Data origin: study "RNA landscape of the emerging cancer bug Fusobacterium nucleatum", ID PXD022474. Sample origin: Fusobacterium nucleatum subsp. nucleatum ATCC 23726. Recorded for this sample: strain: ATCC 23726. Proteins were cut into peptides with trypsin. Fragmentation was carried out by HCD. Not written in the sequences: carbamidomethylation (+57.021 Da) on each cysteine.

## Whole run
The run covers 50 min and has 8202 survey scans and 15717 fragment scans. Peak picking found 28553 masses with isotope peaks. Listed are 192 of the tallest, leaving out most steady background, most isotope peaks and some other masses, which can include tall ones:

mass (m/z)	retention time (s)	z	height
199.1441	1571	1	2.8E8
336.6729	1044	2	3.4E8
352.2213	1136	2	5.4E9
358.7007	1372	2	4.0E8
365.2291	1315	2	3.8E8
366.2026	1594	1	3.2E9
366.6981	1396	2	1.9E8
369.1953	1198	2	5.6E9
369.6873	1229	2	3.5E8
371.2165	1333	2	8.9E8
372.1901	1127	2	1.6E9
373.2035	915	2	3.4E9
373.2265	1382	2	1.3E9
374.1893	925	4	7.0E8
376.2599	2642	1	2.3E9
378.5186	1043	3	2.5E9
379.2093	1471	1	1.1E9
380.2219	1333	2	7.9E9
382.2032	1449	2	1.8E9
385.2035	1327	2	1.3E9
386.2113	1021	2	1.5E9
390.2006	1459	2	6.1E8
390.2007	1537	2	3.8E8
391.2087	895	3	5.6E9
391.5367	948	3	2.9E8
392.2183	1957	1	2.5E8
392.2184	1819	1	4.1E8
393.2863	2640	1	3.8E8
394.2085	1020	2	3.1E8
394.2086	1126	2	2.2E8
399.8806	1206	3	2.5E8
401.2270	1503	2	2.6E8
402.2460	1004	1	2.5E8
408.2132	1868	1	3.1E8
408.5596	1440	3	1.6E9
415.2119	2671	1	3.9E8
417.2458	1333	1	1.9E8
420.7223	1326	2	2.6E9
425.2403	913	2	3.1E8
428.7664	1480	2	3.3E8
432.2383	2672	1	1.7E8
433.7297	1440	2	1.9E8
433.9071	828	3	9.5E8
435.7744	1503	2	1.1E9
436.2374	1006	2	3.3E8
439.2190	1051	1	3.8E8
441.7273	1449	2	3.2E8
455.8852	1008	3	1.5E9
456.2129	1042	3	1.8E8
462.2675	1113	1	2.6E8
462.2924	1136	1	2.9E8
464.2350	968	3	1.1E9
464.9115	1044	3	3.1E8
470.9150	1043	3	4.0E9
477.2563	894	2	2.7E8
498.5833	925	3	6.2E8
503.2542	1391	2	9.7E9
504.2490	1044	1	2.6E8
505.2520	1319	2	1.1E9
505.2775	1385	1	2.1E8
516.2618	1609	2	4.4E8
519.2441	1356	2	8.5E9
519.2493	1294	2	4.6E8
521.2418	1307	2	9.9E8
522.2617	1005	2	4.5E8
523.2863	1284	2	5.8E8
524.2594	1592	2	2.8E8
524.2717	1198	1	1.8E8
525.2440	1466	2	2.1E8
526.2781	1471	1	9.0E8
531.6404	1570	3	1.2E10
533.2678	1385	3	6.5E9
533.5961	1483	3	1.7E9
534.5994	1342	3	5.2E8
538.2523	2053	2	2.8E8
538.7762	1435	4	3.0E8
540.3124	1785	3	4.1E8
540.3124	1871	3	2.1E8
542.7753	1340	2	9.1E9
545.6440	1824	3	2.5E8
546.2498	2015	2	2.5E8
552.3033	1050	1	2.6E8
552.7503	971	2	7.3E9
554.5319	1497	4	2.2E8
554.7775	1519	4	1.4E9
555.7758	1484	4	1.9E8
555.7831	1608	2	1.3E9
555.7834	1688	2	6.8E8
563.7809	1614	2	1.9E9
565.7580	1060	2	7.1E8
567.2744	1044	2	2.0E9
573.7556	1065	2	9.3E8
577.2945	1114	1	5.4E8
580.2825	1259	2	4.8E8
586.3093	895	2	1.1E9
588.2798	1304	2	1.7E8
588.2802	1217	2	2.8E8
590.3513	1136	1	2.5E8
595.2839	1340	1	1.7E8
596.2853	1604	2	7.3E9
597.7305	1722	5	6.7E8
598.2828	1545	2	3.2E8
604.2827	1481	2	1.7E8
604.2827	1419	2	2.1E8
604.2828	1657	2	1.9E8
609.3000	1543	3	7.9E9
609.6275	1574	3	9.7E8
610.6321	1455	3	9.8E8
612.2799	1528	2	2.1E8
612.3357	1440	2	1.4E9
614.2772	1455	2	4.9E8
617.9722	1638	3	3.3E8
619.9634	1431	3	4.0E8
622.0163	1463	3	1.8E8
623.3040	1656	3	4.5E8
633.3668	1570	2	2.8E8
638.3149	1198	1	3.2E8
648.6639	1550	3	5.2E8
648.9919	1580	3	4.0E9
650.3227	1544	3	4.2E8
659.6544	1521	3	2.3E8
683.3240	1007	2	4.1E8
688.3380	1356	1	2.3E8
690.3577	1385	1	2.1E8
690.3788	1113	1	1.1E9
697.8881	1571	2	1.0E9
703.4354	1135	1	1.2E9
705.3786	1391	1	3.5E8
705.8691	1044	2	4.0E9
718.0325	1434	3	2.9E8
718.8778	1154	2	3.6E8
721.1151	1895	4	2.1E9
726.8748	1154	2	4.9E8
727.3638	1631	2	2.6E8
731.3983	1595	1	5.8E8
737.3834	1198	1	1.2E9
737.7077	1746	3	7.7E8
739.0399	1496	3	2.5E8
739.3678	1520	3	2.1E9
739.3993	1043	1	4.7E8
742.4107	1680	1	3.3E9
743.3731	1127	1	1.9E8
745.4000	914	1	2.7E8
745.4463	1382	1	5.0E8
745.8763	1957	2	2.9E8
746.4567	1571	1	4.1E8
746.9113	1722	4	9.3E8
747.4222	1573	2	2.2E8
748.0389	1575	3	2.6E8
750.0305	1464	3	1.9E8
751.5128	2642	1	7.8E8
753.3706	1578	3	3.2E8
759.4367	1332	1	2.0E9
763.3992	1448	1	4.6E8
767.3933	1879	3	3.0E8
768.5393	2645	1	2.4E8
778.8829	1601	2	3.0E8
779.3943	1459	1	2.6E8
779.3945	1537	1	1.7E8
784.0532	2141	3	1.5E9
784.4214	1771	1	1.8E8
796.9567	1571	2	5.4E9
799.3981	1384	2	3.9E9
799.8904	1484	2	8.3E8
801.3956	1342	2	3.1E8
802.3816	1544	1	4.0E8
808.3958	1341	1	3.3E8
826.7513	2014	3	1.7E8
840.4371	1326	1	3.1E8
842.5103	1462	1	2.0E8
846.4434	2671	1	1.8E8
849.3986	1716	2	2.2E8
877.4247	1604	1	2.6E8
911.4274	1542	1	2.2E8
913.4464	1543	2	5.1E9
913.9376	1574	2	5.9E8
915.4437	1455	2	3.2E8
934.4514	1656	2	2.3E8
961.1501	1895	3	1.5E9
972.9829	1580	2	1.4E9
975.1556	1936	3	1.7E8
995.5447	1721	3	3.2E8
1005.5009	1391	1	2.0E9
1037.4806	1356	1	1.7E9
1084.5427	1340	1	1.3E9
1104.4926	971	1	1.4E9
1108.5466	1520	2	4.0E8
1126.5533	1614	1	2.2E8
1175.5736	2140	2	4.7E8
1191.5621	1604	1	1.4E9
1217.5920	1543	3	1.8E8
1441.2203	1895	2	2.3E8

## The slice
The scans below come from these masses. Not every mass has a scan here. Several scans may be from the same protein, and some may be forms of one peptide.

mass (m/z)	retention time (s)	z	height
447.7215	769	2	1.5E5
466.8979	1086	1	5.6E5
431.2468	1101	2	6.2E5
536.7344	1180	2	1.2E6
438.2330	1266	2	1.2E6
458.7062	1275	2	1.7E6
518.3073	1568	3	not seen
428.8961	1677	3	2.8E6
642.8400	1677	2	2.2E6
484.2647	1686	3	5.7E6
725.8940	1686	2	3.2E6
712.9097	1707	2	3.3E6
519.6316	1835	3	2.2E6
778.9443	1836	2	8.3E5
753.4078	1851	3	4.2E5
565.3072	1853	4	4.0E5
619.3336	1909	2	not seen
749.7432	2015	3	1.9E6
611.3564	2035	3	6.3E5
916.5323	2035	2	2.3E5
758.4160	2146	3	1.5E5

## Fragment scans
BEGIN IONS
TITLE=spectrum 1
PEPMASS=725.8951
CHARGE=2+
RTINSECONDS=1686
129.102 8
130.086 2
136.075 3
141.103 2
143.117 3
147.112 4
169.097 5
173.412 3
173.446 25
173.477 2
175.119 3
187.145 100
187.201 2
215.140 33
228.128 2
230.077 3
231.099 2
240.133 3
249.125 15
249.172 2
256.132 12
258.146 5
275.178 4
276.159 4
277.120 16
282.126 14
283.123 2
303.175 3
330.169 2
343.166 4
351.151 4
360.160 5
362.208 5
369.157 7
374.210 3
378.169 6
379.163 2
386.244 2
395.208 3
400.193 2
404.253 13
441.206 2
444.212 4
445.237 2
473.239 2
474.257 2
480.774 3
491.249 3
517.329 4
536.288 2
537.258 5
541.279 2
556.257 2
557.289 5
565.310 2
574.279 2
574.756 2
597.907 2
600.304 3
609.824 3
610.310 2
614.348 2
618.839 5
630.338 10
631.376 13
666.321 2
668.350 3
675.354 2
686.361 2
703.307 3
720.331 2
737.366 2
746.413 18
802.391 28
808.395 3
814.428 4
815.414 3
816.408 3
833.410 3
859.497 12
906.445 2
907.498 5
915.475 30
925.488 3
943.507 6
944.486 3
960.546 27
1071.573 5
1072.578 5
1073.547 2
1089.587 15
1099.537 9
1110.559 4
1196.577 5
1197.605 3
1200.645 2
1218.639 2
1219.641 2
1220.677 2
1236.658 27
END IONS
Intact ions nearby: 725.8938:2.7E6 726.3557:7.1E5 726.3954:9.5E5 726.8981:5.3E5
Proposed sequence: TIFETIDNIKEK - secure
Source protein: Diguanylate phosphodiesterase (HMPREF0397_1836, D5RF50)
Ions assigned: y1 = 147.112; y2 = 276.159; y3 = 404.253; y4 = 517.329; y5 = 631.376; y6 = 746.413; y7 = 859.497; y8 = 960.546; y8(2+) = 480.774; y9 = 1089.587; y10 = 1236.658; y10(2+) = 618.839; b2 = 215.140; b3 = 362.208; b4 = 491.249; y1-H2O = 129.102; y1-NH3 = 130.086; y2-H2O = 258.146; y3-H2O = 386.244; y5-NH3 = 614.348; y8-NH3 = 943.507; y9-H2O = 1071.573; y9-NH3 = 1072.578; y9-H2O(2+) = 536.288; y10-H2O = 1218.639; y10-NH3 = 1219.641; y10-H2O(2+) = 609.824; y10-NH3(2+) = 610.310; b4-H2O = 473.239; b5-H2O = 574.279; b7-H2O = 802.391; a2 = 187.145; int. DN = 230.077; int. ET = 231.099; int. FE-CO = 249.125; int. FE = 277.120; int. TID = 330.169; int. IDN = 343.166; int. FET-H2O = 360.160; int. FET = 378.169; int. TIDN = 444.212

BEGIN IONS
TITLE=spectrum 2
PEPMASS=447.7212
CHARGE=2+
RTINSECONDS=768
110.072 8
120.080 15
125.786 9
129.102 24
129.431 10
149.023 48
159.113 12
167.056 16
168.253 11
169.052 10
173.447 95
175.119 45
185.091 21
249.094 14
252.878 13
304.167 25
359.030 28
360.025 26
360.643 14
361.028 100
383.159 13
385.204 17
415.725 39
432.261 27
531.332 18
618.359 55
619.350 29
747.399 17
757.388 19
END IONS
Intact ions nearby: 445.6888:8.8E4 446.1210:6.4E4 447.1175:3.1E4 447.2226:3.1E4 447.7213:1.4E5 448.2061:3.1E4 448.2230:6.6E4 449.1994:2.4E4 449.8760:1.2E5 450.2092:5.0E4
Proposed sequence: M[+15.9949]ESVKER - secure
Source protein: Putative TIGR00366 family protein (atoE, D5RCR9)
Ions assigned: y1 = 175.119; y2 = 304.167; y3 = 432.261; y4 = 531.332; y5 = 618.359; y6 = 747.399; a2 = 249.094; precursor-CH4SO(2+) = 415.725

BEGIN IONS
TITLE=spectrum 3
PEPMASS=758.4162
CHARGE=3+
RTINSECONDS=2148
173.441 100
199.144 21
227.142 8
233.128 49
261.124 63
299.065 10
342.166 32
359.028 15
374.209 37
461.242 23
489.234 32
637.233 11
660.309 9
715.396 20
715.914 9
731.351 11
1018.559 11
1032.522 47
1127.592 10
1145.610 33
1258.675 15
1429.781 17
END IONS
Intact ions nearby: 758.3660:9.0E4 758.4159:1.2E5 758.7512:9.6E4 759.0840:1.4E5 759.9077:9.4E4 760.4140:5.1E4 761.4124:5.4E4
Proposed sequence: [+26.0157]-ISDFIEIPSINTEADKLITK - uncertain
Source protein: ABC transporter, solute-binding protein (potD, D5RAM6), if the peptide is right
Ions assigned: y9 = 1018.559; y13 = 1429.781; y13(2+) = 715.396; b2 = 227.142; b3 = 342.166; b4 = 489.234; b6 = 731.351; a2 = 199.144

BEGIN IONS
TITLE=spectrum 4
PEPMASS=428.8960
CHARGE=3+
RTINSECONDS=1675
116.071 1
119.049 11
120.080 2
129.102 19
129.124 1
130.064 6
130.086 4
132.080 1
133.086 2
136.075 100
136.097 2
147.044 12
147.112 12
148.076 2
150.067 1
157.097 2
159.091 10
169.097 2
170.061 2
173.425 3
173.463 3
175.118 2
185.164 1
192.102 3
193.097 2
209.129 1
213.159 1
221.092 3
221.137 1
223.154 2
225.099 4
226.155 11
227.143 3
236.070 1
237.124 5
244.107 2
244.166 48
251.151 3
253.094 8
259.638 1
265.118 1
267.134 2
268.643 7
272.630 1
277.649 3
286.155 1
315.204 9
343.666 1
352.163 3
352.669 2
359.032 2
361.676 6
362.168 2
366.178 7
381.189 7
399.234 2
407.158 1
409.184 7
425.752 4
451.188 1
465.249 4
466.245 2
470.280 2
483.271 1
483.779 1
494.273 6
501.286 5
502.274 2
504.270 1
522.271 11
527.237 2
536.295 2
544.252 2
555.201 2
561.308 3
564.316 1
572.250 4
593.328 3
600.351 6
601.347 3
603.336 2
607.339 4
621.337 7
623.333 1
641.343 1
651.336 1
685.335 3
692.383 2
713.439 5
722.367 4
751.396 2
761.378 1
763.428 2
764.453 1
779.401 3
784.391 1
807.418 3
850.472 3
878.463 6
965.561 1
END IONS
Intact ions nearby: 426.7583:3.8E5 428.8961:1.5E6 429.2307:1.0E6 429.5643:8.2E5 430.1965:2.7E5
Proposed sequence: YGVDHLVWAPK - secure
Source protein: Heptosyltransferase (HMPREF0397_0426, D5RB41)
Ions assigned: y1 = 147.112; y2 = 244.166; y3 = 315.204; y4 = 501.286; y5 = 600.351; y6 = 713.439; y7(2+) = 425.752; y8(2+) = 483.271; y10(2+) = 561.308; b2 = 221.092; b5 = 572.250; b6 = 685.335; b7 = 784.391; y1-H2O = 129.102; y1-NH3 = 130.086; y2-H2O = 226.155; y2-NH3 = 227.143; a2 = 193.097; a5 = 544.252; int. GV = 157.097; int. AP = 169.097; int. LV-CO = 185.164; int. LV = 213.159; int. HL-CO = 223.154; int. DH-CO = 225.099; int. HL = 251.151; int. DH = 253.094; int. VW = 286.155; int. VDH = 352.163; int. DHL = 366.178; int. GVDH = 409.184; int. VDHL = 465.249; int. LVWA = 470.280; imm. Y = 136.075; imm. W = 159.091

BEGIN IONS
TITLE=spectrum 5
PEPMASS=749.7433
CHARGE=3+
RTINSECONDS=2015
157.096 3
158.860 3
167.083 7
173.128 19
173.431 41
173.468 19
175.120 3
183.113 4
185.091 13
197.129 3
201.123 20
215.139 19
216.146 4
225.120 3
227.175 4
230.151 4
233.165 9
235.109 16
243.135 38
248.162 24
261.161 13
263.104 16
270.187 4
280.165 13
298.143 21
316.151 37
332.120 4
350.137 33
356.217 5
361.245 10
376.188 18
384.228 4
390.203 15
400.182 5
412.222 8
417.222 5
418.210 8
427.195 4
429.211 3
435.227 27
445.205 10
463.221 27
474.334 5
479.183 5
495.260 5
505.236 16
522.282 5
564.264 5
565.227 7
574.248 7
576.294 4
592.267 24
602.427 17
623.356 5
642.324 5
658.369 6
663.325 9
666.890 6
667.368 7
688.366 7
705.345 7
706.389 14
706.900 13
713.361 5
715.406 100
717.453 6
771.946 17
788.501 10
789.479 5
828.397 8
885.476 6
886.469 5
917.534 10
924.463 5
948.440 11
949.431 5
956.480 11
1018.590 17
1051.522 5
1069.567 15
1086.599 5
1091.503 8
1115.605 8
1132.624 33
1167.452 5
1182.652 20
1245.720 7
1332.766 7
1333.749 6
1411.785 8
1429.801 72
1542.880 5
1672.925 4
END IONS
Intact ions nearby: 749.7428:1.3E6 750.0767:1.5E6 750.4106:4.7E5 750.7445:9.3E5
Proposed sequence: ISDFIEIPSINTEADKLITK - secure
Source protein: ABC transporter, solute-binding protein (potD, D5RAM6)
Ions assigned: y2 = 248.162; y3 = 361.245; y4 = 474.334; y5 = 602.427; y6 = 717.453; y7 = 788.501; y8 = 917.534; y9 = 1018.590; y10 = 1132.624; y11 = 1245.720; y11(2+) = 623.356; y13 = 1429.801; y13(2+) = 715.406; y14 = 1542.880; y14(2+) = 771.946; b2 = 201.123; b3 = 316.151; b4 = 463.221; b6 = 705.345; b10 = 1115.605; y2-H2O = 230.151; y12-NH3(2+) = 658.369; y13-H2O = 1411.785; y13-H2O(2+) = 706.389; b2-H2O = 183.113; b3-H2O = 298.143; b4-H2O = 445.205; a2 = 173.128; a4 = 435.227; int. PS-CO = 157.096; int. PS-H2O = 167.083; int. PS = 185.091; int. IT-H2O = 197.129; int. IT = 215.139; int. LI = 227.175; int. FI-CO = 233.165; int. DF-CO = 235.109; int. IE = 243.135; int. FI = 261.161; int. DF = 263.104; int. SDF = 350.137; int. IEI = 356.217; int. DFI = 376.188; int. FIE = 390.203; int. PSIN = 412.222

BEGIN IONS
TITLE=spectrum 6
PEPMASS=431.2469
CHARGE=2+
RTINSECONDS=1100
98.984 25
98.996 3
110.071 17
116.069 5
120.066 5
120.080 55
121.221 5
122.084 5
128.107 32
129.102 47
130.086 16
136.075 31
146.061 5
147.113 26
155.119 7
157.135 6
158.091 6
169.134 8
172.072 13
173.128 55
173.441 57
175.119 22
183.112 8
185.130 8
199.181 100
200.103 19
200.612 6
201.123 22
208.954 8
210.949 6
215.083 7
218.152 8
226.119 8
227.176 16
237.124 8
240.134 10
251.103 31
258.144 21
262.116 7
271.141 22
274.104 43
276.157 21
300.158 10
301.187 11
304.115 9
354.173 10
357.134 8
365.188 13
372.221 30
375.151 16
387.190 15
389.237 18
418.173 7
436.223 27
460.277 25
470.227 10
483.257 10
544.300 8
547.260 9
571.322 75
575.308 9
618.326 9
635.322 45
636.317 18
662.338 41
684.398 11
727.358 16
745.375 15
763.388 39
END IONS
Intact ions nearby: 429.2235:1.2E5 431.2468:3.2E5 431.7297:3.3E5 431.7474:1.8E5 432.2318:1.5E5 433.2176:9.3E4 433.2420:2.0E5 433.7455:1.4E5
Proposed sequence: LIAQAM[+15.9949]AK - secure
Source protein: Chaperonin GroEL (groEL, Q8R5X7)
Ions assigned: y1 = 147.113; y2 = 218.152; y3 = 365.188; y4 = 436.223; y6 = 635.322; b2 = 227.176; y1-H2O = 129.102; y1-NH3 = 130.086; y2-NH3 = 201.123; y3-CH4SO = 301.187; y5-NH3 = 547.260; y6-CH4SO = 571.322; a2 = 199.181; int. AQA = 271.141

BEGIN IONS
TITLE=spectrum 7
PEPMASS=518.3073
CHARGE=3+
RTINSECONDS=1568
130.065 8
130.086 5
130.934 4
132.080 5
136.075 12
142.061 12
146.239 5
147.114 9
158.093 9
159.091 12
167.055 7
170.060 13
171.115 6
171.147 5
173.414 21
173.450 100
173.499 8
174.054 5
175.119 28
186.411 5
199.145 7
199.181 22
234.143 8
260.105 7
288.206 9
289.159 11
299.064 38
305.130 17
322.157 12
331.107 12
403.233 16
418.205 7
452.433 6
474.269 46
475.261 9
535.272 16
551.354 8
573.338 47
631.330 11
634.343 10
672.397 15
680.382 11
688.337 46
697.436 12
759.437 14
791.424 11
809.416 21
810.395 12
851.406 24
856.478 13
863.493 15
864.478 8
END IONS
Proposed sequence: KIVLNEPSVVAVER - secure
Source protein: Cell shape-determining protein MreB (ppx2, D5RB70)
Ions assigned: y1 = 175.119; y3 = 403.233; y4 = 474.269; y5 = 573.338; y6 = 672.397; y7 = 759.437; y8 = 856.478; b6 = 697.436; y1-NH3 = 158.093; b5-NH3 = 551.354; b8-H2O = 863.493; b8-NH3 = 864.478

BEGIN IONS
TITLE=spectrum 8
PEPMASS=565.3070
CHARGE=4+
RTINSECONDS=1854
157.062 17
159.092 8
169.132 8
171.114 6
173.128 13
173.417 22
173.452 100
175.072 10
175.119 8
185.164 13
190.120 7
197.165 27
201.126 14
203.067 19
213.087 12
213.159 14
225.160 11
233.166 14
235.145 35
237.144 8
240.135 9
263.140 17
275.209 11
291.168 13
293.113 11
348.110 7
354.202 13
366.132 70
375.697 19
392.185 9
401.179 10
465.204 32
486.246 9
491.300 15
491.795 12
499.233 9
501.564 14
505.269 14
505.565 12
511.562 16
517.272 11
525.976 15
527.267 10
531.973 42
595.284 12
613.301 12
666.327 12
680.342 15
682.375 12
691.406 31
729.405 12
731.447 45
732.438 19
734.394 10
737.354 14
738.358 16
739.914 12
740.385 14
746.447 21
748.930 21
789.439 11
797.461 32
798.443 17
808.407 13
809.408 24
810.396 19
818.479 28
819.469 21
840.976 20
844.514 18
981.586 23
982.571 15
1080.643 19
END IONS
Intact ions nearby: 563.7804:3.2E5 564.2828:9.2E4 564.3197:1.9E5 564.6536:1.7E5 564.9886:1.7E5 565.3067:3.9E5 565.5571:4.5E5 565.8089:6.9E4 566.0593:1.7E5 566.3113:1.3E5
Proposed sequence: SDYVISPDTSIVHIASALNKK - secure
Source protein: Heptosyltransferase (HMPREF0397_0426, D5RB41)
Ions assigned: y2 = 275.209; y7 = 731.447; y8 = 844.514; y9 = 981.586; y9(2+) = 491.300; y10 = 1080.643; y13(2+) = 691.406; y14(2+) = 748.930; y15(2+) = 797.461; y15(3+) = 531.973; y16(2+) = 840.976; b2 = 203.067; b3 = 366.132; b4 = 465.204; y14-H2O(2+) = 739.914; a2 = 175.072

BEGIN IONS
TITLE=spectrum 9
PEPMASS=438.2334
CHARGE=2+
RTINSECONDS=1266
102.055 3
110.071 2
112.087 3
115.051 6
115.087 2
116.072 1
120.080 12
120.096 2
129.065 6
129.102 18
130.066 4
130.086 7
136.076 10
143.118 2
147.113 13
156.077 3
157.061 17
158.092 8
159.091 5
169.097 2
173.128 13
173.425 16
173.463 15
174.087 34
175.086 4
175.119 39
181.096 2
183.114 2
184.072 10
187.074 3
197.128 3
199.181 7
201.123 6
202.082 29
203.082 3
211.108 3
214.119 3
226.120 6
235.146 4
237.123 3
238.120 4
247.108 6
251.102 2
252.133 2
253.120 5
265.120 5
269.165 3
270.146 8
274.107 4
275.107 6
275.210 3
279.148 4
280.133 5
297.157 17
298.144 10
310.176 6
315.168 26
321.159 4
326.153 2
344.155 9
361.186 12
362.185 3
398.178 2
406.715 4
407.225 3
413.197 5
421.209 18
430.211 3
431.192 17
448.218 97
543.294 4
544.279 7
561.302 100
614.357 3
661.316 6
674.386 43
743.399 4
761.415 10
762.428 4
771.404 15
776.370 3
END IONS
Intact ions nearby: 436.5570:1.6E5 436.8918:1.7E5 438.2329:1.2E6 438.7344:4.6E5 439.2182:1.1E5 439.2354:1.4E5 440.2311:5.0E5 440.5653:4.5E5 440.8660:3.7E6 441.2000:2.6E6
Proposed sequence: NSLEKER - probable
Source protein: Bifunctional (P)ppGpp synthetase/guanosine-3',5'-bis(Diphosphate) 3'-pyrophosphohydrolase (PSR69_08315, A0AAX3M9B2)
Ions assigned: y1 = 175.119; y4 = 561.302; y5 = 674.386; y6 = 761.415; b2 = 202.082; b3 = 315.168; y1-NH3 = 158.092; y4-H2O = 543.294; y4-NH3 = 544.279; y6-H2O = 743.399; b2-H2O = 184.072; b3-H2O = 297.157; b3-NH3 = 298.144; a2 = 174.087; int. SL-CO = 173.128; int. SL-H2O = 183.114; int. SL = 201.123; imm. E = 102.055; imm. R-NH3 = 112.087

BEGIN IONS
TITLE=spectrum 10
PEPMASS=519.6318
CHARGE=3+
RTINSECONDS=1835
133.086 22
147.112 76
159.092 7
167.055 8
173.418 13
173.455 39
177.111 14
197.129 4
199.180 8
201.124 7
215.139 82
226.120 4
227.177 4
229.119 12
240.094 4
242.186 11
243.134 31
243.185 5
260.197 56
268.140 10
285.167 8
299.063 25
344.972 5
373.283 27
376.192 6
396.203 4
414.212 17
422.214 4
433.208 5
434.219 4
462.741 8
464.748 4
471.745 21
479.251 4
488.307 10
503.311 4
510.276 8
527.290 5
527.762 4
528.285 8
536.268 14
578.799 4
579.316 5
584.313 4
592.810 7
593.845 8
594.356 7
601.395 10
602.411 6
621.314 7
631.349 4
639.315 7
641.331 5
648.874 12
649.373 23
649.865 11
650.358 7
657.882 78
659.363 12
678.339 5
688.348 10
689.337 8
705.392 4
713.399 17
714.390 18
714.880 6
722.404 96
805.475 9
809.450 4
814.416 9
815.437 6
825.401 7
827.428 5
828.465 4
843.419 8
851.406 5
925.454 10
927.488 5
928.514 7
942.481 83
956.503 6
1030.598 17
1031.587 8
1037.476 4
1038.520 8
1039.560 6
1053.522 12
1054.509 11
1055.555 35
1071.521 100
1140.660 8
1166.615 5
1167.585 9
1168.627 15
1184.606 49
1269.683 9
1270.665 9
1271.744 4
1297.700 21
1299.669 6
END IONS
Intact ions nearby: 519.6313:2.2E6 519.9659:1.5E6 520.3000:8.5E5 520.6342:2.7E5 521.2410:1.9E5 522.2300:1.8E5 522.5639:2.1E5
Proposed sequence: IEQRPQGFLDIIK - secure
Source protein: C4-dicarboxylate anaerobic carrier (HMPREF0397_1069, D5RCY4)
Ions assigned: y1 = 147.112; y2 = 260.197; y3 = 373.283; y4 = 488.307; y5 = 601.395; y7 = 805.475; y9 = 1030.598; y10(2+) = 593.845; y11(2+) = 657.882; y12(2+) = 722.404; b2 = 243.134; b4 = 527.290; b8 = 956.503; b10 = 1184.606; b10(2+) = 592.810; b11 = 1297.700; y2-H2O = 242.186; y11-H2O(2+) = 648.874; y11-NH3(2+) = 649.373; y12-H2O(2+) = 713.399; b4-NH3 = 510.276; b10-H2O = 1166.615; b10-NH3 = 1167.585; a2 = 215.139; int. II-CO = 199.180; int. LD-CO = 201.124; int. PQ = 226.120; int. II = 227.177; int. LD = 229.119; int. QR = 285.167; int. EQR-H2O = 396.203; int. EQR = 414.212; int. GFLD = 433.208

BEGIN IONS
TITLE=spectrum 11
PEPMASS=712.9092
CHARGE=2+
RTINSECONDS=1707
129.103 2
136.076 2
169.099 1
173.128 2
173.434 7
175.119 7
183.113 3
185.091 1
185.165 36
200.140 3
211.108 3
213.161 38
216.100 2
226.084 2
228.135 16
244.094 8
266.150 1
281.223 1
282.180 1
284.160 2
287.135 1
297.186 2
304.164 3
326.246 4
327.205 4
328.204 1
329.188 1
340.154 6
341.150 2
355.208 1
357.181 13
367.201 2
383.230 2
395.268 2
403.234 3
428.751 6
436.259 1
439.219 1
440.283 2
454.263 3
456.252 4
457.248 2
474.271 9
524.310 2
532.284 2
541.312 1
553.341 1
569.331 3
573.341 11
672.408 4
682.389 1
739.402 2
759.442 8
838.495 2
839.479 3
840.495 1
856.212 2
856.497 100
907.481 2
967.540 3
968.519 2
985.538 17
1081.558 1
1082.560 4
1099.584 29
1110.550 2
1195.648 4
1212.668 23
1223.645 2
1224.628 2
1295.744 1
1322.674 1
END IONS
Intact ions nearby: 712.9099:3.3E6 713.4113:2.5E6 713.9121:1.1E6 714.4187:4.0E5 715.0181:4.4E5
Compared with scan 7, the neutral mass is about 128.10 Da lighter. The peaks in common include that scan's y1, y3, y4, y5, y6, y7 and y8. Shifted by that mass: scan 7's b6 to 569.331 (b5 here).
Proposed sequence: IVLNEPSVVAVER - secure
Source protein: Cell shape-determining protein MreB (ppx2, D5RB70)
Ions assigned: y1 = 175.119; y2 = 304.164; y3 = 403.234; y4 = 474.271; y5 = 573.341; y6 = 672.408; y7 = 759.442; y8 = 856.497; y8(2+) = 428.751; y9 = 985.538; y10 = 1099.584; y11 = 1212.668; b2 = 213.161; b3 = 326.246; b5 = 569.331; y2-NH3 = 287.135; y4-NH3 = 457.248; y9-NH3 = 968.519; y10-NH3 = 1082.560; y11-NH3 = 1195.648; a2 = 185.165; int. PS = 185.091; int. LN-CO = 200.140; int. NE-CO = 216.100; int. NE-H2O = 226.084; int. LN = 228.135; int. NE = 244.094; int. VLN = 327.205; int. NEP = 341.150; int. LNE = 357.181; int. PSVV = 383.230; int. VLNE = 456.252; int. PSVVAV = 553.341

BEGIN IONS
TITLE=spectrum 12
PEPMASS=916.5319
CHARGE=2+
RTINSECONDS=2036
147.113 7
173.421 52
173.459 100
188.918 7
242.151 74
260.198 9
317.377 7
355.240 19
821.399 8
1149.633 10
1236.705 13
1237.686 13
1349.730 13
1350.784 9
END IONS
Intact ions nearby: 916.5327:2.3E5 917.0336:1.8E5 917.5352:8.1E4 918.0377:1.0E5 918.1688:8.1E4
Proposed sequence: LQIQLSLDKFTEGVIK - probable
Source protein: C4-dicarboxylate anaerobic carrier (HMPREF0397_1069, D5RCY4)
Ions assigned: y1 = 147.113; y2 = 260.198; y10 = 1149.633; y11 = 1236.705; b2 = 242.151; b3 = 355.240

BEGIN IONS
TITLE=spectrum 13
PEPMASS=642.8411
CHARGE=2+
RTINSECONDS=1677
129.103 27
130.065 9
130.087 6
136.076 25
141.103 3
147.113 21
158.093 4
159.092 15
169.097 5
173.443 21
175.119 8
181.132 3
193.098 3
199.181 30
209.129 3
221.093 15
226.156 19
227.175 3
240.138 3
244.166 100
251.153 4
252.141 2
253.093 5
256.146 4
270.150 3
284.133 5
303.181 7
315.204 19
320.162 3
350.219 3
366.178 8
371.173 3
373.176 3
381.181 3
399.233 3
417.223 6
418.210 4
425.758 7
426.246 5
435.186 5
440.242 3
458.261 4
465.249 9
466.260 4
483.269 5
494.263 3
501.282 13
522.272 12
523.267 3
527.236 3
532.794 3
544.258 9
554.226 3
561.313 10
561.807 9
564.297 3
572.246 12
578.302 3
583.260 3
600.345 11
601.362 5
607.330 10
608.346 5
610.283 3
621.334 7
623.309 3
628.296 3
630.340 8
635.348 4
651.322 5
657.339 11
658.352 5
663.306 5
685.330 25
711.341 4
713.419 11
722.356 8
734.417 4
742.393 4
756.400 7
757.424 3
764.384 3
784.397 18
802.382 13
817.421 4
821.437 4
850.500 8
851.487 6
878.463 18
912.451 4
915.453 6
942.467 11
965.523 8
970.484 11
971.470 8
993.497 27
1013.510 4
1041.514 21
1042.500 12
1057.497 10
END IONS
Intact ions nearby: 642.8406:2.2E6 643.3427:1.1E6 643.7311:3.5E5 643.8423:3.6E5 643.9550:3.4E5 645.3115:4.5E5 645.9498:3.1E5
The same neutral mass as scan 4, at another charge and at about the same time. The peaks in common include that scan's y1, y2, y3, y4, y5, y7(2+), y8(2+) and y10(2+).
Proposed sequence: YGVDHLVWAPK - secure
Source protein: Heptosyltransferase (HMPREF0397_0426, D5RB41)
Ions assigned: y1 = 147.113; y2 = 244.166; y3 = 315.204; y4 = 501.282; y5 = 600.345; y7 = 850.500; y7(2+) = 425.758; y8 = 965.523; y8(2+) = 483.269; y9(2+) = 532.794; y10(2+) = 561.313; b2 = 221.093; b3 = 320.162; b4 = 435.186; b5 = 572.246; b6 = 685.330; b7 = 784.397; b8 = 970.484; b9 = 1041.514; y1-H2O = 129.103; y1-NH3 = 130.087; y2-H2O = 226.156; b5-H2O = 554.226; a2 = 193.098; a6 = 657.339; int. AP-CO = 141.103; int. AP = 169.097; int. HL = 251.153; int. DH = 253.093; int. HLV = 350.219; int. DHL = 366.178; int. VDHL = 465.249; imm. Y = 136.076; imm. W = 159.092

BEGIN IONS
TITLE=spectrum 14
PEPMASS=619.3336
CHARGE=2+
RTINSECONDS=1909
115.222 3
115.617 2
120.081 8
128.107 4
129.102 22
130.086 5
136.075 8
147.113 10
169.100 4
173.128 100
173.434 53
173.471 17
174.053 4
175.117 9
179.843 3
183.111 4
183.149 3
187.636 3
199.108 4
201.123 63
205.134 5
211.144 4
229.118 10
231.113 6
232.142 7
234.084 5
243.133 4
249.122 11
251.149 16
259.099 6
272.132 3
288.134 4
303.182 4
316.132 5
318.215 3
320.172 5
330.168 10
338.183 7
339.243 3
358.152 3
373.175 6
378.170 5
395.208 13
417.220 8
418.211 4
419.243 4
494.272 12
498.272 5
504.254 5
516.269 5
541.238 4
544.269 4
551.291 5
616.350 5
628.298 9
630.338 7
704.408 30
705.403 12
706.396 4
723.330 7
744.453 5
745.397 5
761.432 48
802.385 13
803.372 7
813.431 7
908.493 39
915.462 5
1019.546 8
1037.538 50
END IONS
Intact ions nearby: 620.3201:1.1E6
Proposed sequence: TVEFGPLVYGR - secure
Source protein: Outer membrane autotransporter barrel domain protein (HMPREF0397_2102, D5RFW7)
Ions assigned: y1 = 175.117; y2 = 232.142; y3 = 395.208; y4 = 494.272; y6 = 704.408; y7 = 761.432; y8 = 908.493; y9 = 1037.538; b2 = 201.123; b3 = 330.168; y3-NH3 = 378.170; y9-H2O = 1019.546; b2-H2O = 183.111; a2 = 173.128; int. PL-CO = 183.149; int. PL = 211.144; int. VE = 229.118; imm. F = 120.081; imm. Y = 136.075

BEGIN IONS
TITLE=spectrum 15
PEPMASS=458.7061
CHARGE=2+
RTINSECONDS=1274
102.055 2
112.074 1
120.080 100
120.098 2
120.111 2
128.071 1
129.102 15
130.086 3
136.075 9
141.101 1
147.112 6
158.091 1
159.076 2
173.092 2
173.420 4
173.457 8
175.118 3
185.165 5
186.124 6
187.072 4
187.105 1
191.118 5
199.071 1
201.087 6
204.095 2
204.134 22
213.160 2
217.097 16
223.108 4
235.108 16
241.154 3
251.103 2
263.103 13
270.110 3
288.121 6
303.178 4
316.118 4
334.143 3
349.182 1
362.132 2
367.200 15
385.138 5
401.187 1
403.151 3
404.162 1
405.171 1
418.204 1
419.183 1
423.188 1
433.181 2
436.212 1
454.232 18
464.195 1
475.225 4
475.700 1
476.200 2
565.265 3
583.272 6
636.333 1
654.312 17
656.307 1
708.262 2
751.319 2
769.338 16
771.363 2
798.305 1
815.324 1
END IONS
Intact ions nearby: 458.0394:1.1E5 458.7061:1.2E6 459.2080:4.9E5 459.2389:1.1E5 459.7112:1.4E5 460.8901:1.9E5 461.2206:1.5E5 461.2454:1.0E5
Proposed sequence: FDAESYGK - secure
Source protein: ABC transporter, solute-binding protein (potD, D5RAM6)
Ions assigned: y1 = 147.112; y2 = 204.134; y3 = 367.200; y4 = 454.232; y5 = 583.272; y6 = 654.312; y7 = 769.338; b2 = 263.103; b3 = 334.143; y1-H2O = 129.102; y1-NH3 = 130.086; y2-H2O = 186.124; y2-NH3 = 187.105; y5-H2O = 565.265; y7-H2O = 751.319; a2 = 235.108; int. DA-CO = 159.076; int. AE-CO = 173.092; int. DA = 187.072; int. AE = 201.087; int. SY-CO = 223.108; int. SY = 251.103; int. AES-H2O = 270.110; int. AES = 288.121; imm. E = 102.055; imm. F = 120.080; imm. Y = 136.075

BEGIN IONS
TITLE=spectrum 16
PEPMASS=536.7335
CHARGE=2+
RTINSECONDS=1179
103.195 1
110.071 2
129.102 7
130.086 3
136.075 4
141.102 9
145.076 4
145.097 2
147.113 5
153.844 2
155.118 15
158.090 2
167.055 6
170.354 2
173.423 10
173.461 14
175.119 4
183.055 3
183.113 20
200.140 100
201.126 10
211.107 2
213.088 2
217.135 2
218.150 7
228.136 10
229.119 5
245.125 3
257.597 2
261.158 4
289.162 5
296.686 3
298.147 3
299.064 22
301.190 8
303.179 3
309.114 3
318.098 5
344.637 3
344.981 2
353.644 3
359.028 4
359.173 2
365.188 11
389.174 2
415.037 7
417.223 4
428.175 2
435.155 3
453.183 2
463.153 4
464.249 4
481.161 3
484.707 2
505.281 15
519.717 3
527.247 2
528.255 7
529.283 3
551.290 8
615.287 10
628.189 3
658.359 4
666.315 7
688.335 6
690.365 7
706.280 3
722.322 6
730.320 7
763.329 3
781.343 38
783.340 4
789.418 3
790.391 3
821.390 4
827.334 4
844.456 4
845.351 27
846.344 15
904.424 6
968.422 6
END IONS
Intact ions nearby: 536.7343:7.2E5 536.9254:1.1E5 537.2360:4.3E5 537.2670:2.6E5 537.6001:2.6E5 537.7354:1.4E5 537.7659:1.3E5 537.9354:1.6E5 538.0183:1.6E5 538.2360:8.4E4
Proposed sequence: NIDDSYM[+15.9949]AK - secure
Source protein: ABC transporter, solute-binding protein (potD, D5RAM6)
Ions assigned: y1 = 147.113; y2 = 218.150; y3 = 365.188; y4 = 528.255; y5 = 615.287; y6 = 730.320; y7 = 845.351; b2 = 228.136; y1-H2O = 129.102; y1-NH3 = 130.086; y2-NH3 = 201.126; y3-CH4SO = 301.190; y5-CH4SO = 551.290; y6-CH4SO = 666.315; y7-CH4SO = 781.343; y7-H2O = 827.334; b2-NH3 = 211.107; a2 = 200.140; int. DDS = 318.098; int. DDSY = 481.161; imm. Y = 136.075

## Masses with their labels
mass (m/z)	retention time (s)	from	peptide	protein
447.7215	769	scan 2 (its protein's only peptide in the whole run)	M[+15.9949]ESVKER	atoE (rests on one peptide)
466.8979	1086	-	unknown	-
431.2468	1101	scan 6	LIAQAM[+15.9949]AK	groEL
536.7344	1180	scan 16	NIDDSYM[+15.9949]AK	potD
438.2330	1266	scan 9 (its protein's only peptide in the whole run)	NSLEKER	Bifunctional (P)ppGpp synthetase/guanosine-3',5'-bis(Diphosphate) 3'-pyrophosphohydrolase (A0AAX3M9B2) (rests on one peptide)
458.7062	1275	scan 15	FDAESYGK	potD
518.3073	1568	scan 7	KIVLNEPSVVAVER	ppx2
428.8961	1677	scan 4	YGVDHLVWAPK	Heptosyltransferase (D5RB41)
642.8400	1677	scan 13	YGVDHLVWAPK	Heptosyltransferase (D5RB41)
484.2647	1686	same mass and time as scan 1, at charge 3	TIFETIDNIKEK	Diguanylate phosphodiesterase (D5RF50)
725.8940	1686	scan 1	TIFETIDNIKEK	Diguanylate phosphodiesterase (D5RF50)
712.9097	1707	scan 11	IVLNEPSVVAVER	ppx2
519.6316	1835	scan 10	IEQRPQGFLDIIK	C4-dicarboxylate anaerobic carrier (D5RCY4)
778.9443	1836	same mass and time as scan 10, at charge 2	IEQRPQGFLDIIK	C4-dicarboxylate anaerobic carrier (D5RCY4)
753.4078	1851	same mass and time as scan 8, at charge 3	SDYVISPDTSIVHIASALNKK	Heptosyltransferase (D5RB41)
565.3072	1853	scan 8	SDYVISPDTSIVHIASALNKK	Heptosyltransferase (D5RB41)
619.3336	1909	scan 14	TVEFGPLVYGR	Outer membrane autotransporter barrel domain protein (D5RFW7)
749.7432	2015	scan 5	ISDFIEIPSINTEADKLITK	potD
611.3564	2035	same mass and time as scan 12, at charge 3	LQIQLSLDKFTEGVIK	C4-dicarboxylate anaerobic carrier (D5RCY4)
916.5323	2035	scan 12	LQIQLSLDKFTEGVIK	C4-dicarboxylate anaerobic carrier (D5RCY4)
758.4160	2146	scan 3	[+26.0157]-ISDFIEIPSINTEADKLITK (only a guess)	potD, if the peptide is right

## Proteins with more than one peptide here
- Scans 4, 8 and 13: 2 peptides of Heptosyltransferase (HMPREF0397_0426, D5RB41). These scans cover residues 296-316 and 328-338 of its 379 residues.
- Scans 5, 15 and 16: 3 peptides of ABC transporter, solute-binding protein (potD, D5RAM6). These scans cover residues 105-113, 206-213 and 287-306 of its 342 residues. Scan 3 may belong here too.
- Scans 7 and 11: 2 peptides of Cell shape-determining protein MreB (ppx2, D5RB70). These scans cover residues 30-43 of its 342 residues.
- Scans 10 and 12: 2 peptides of C4-dicarboxylate anaerobic carrier (HMPREF0397_1069, D5RCY4). These scans cover residues 71-86 and 98-110 of its 505 residues.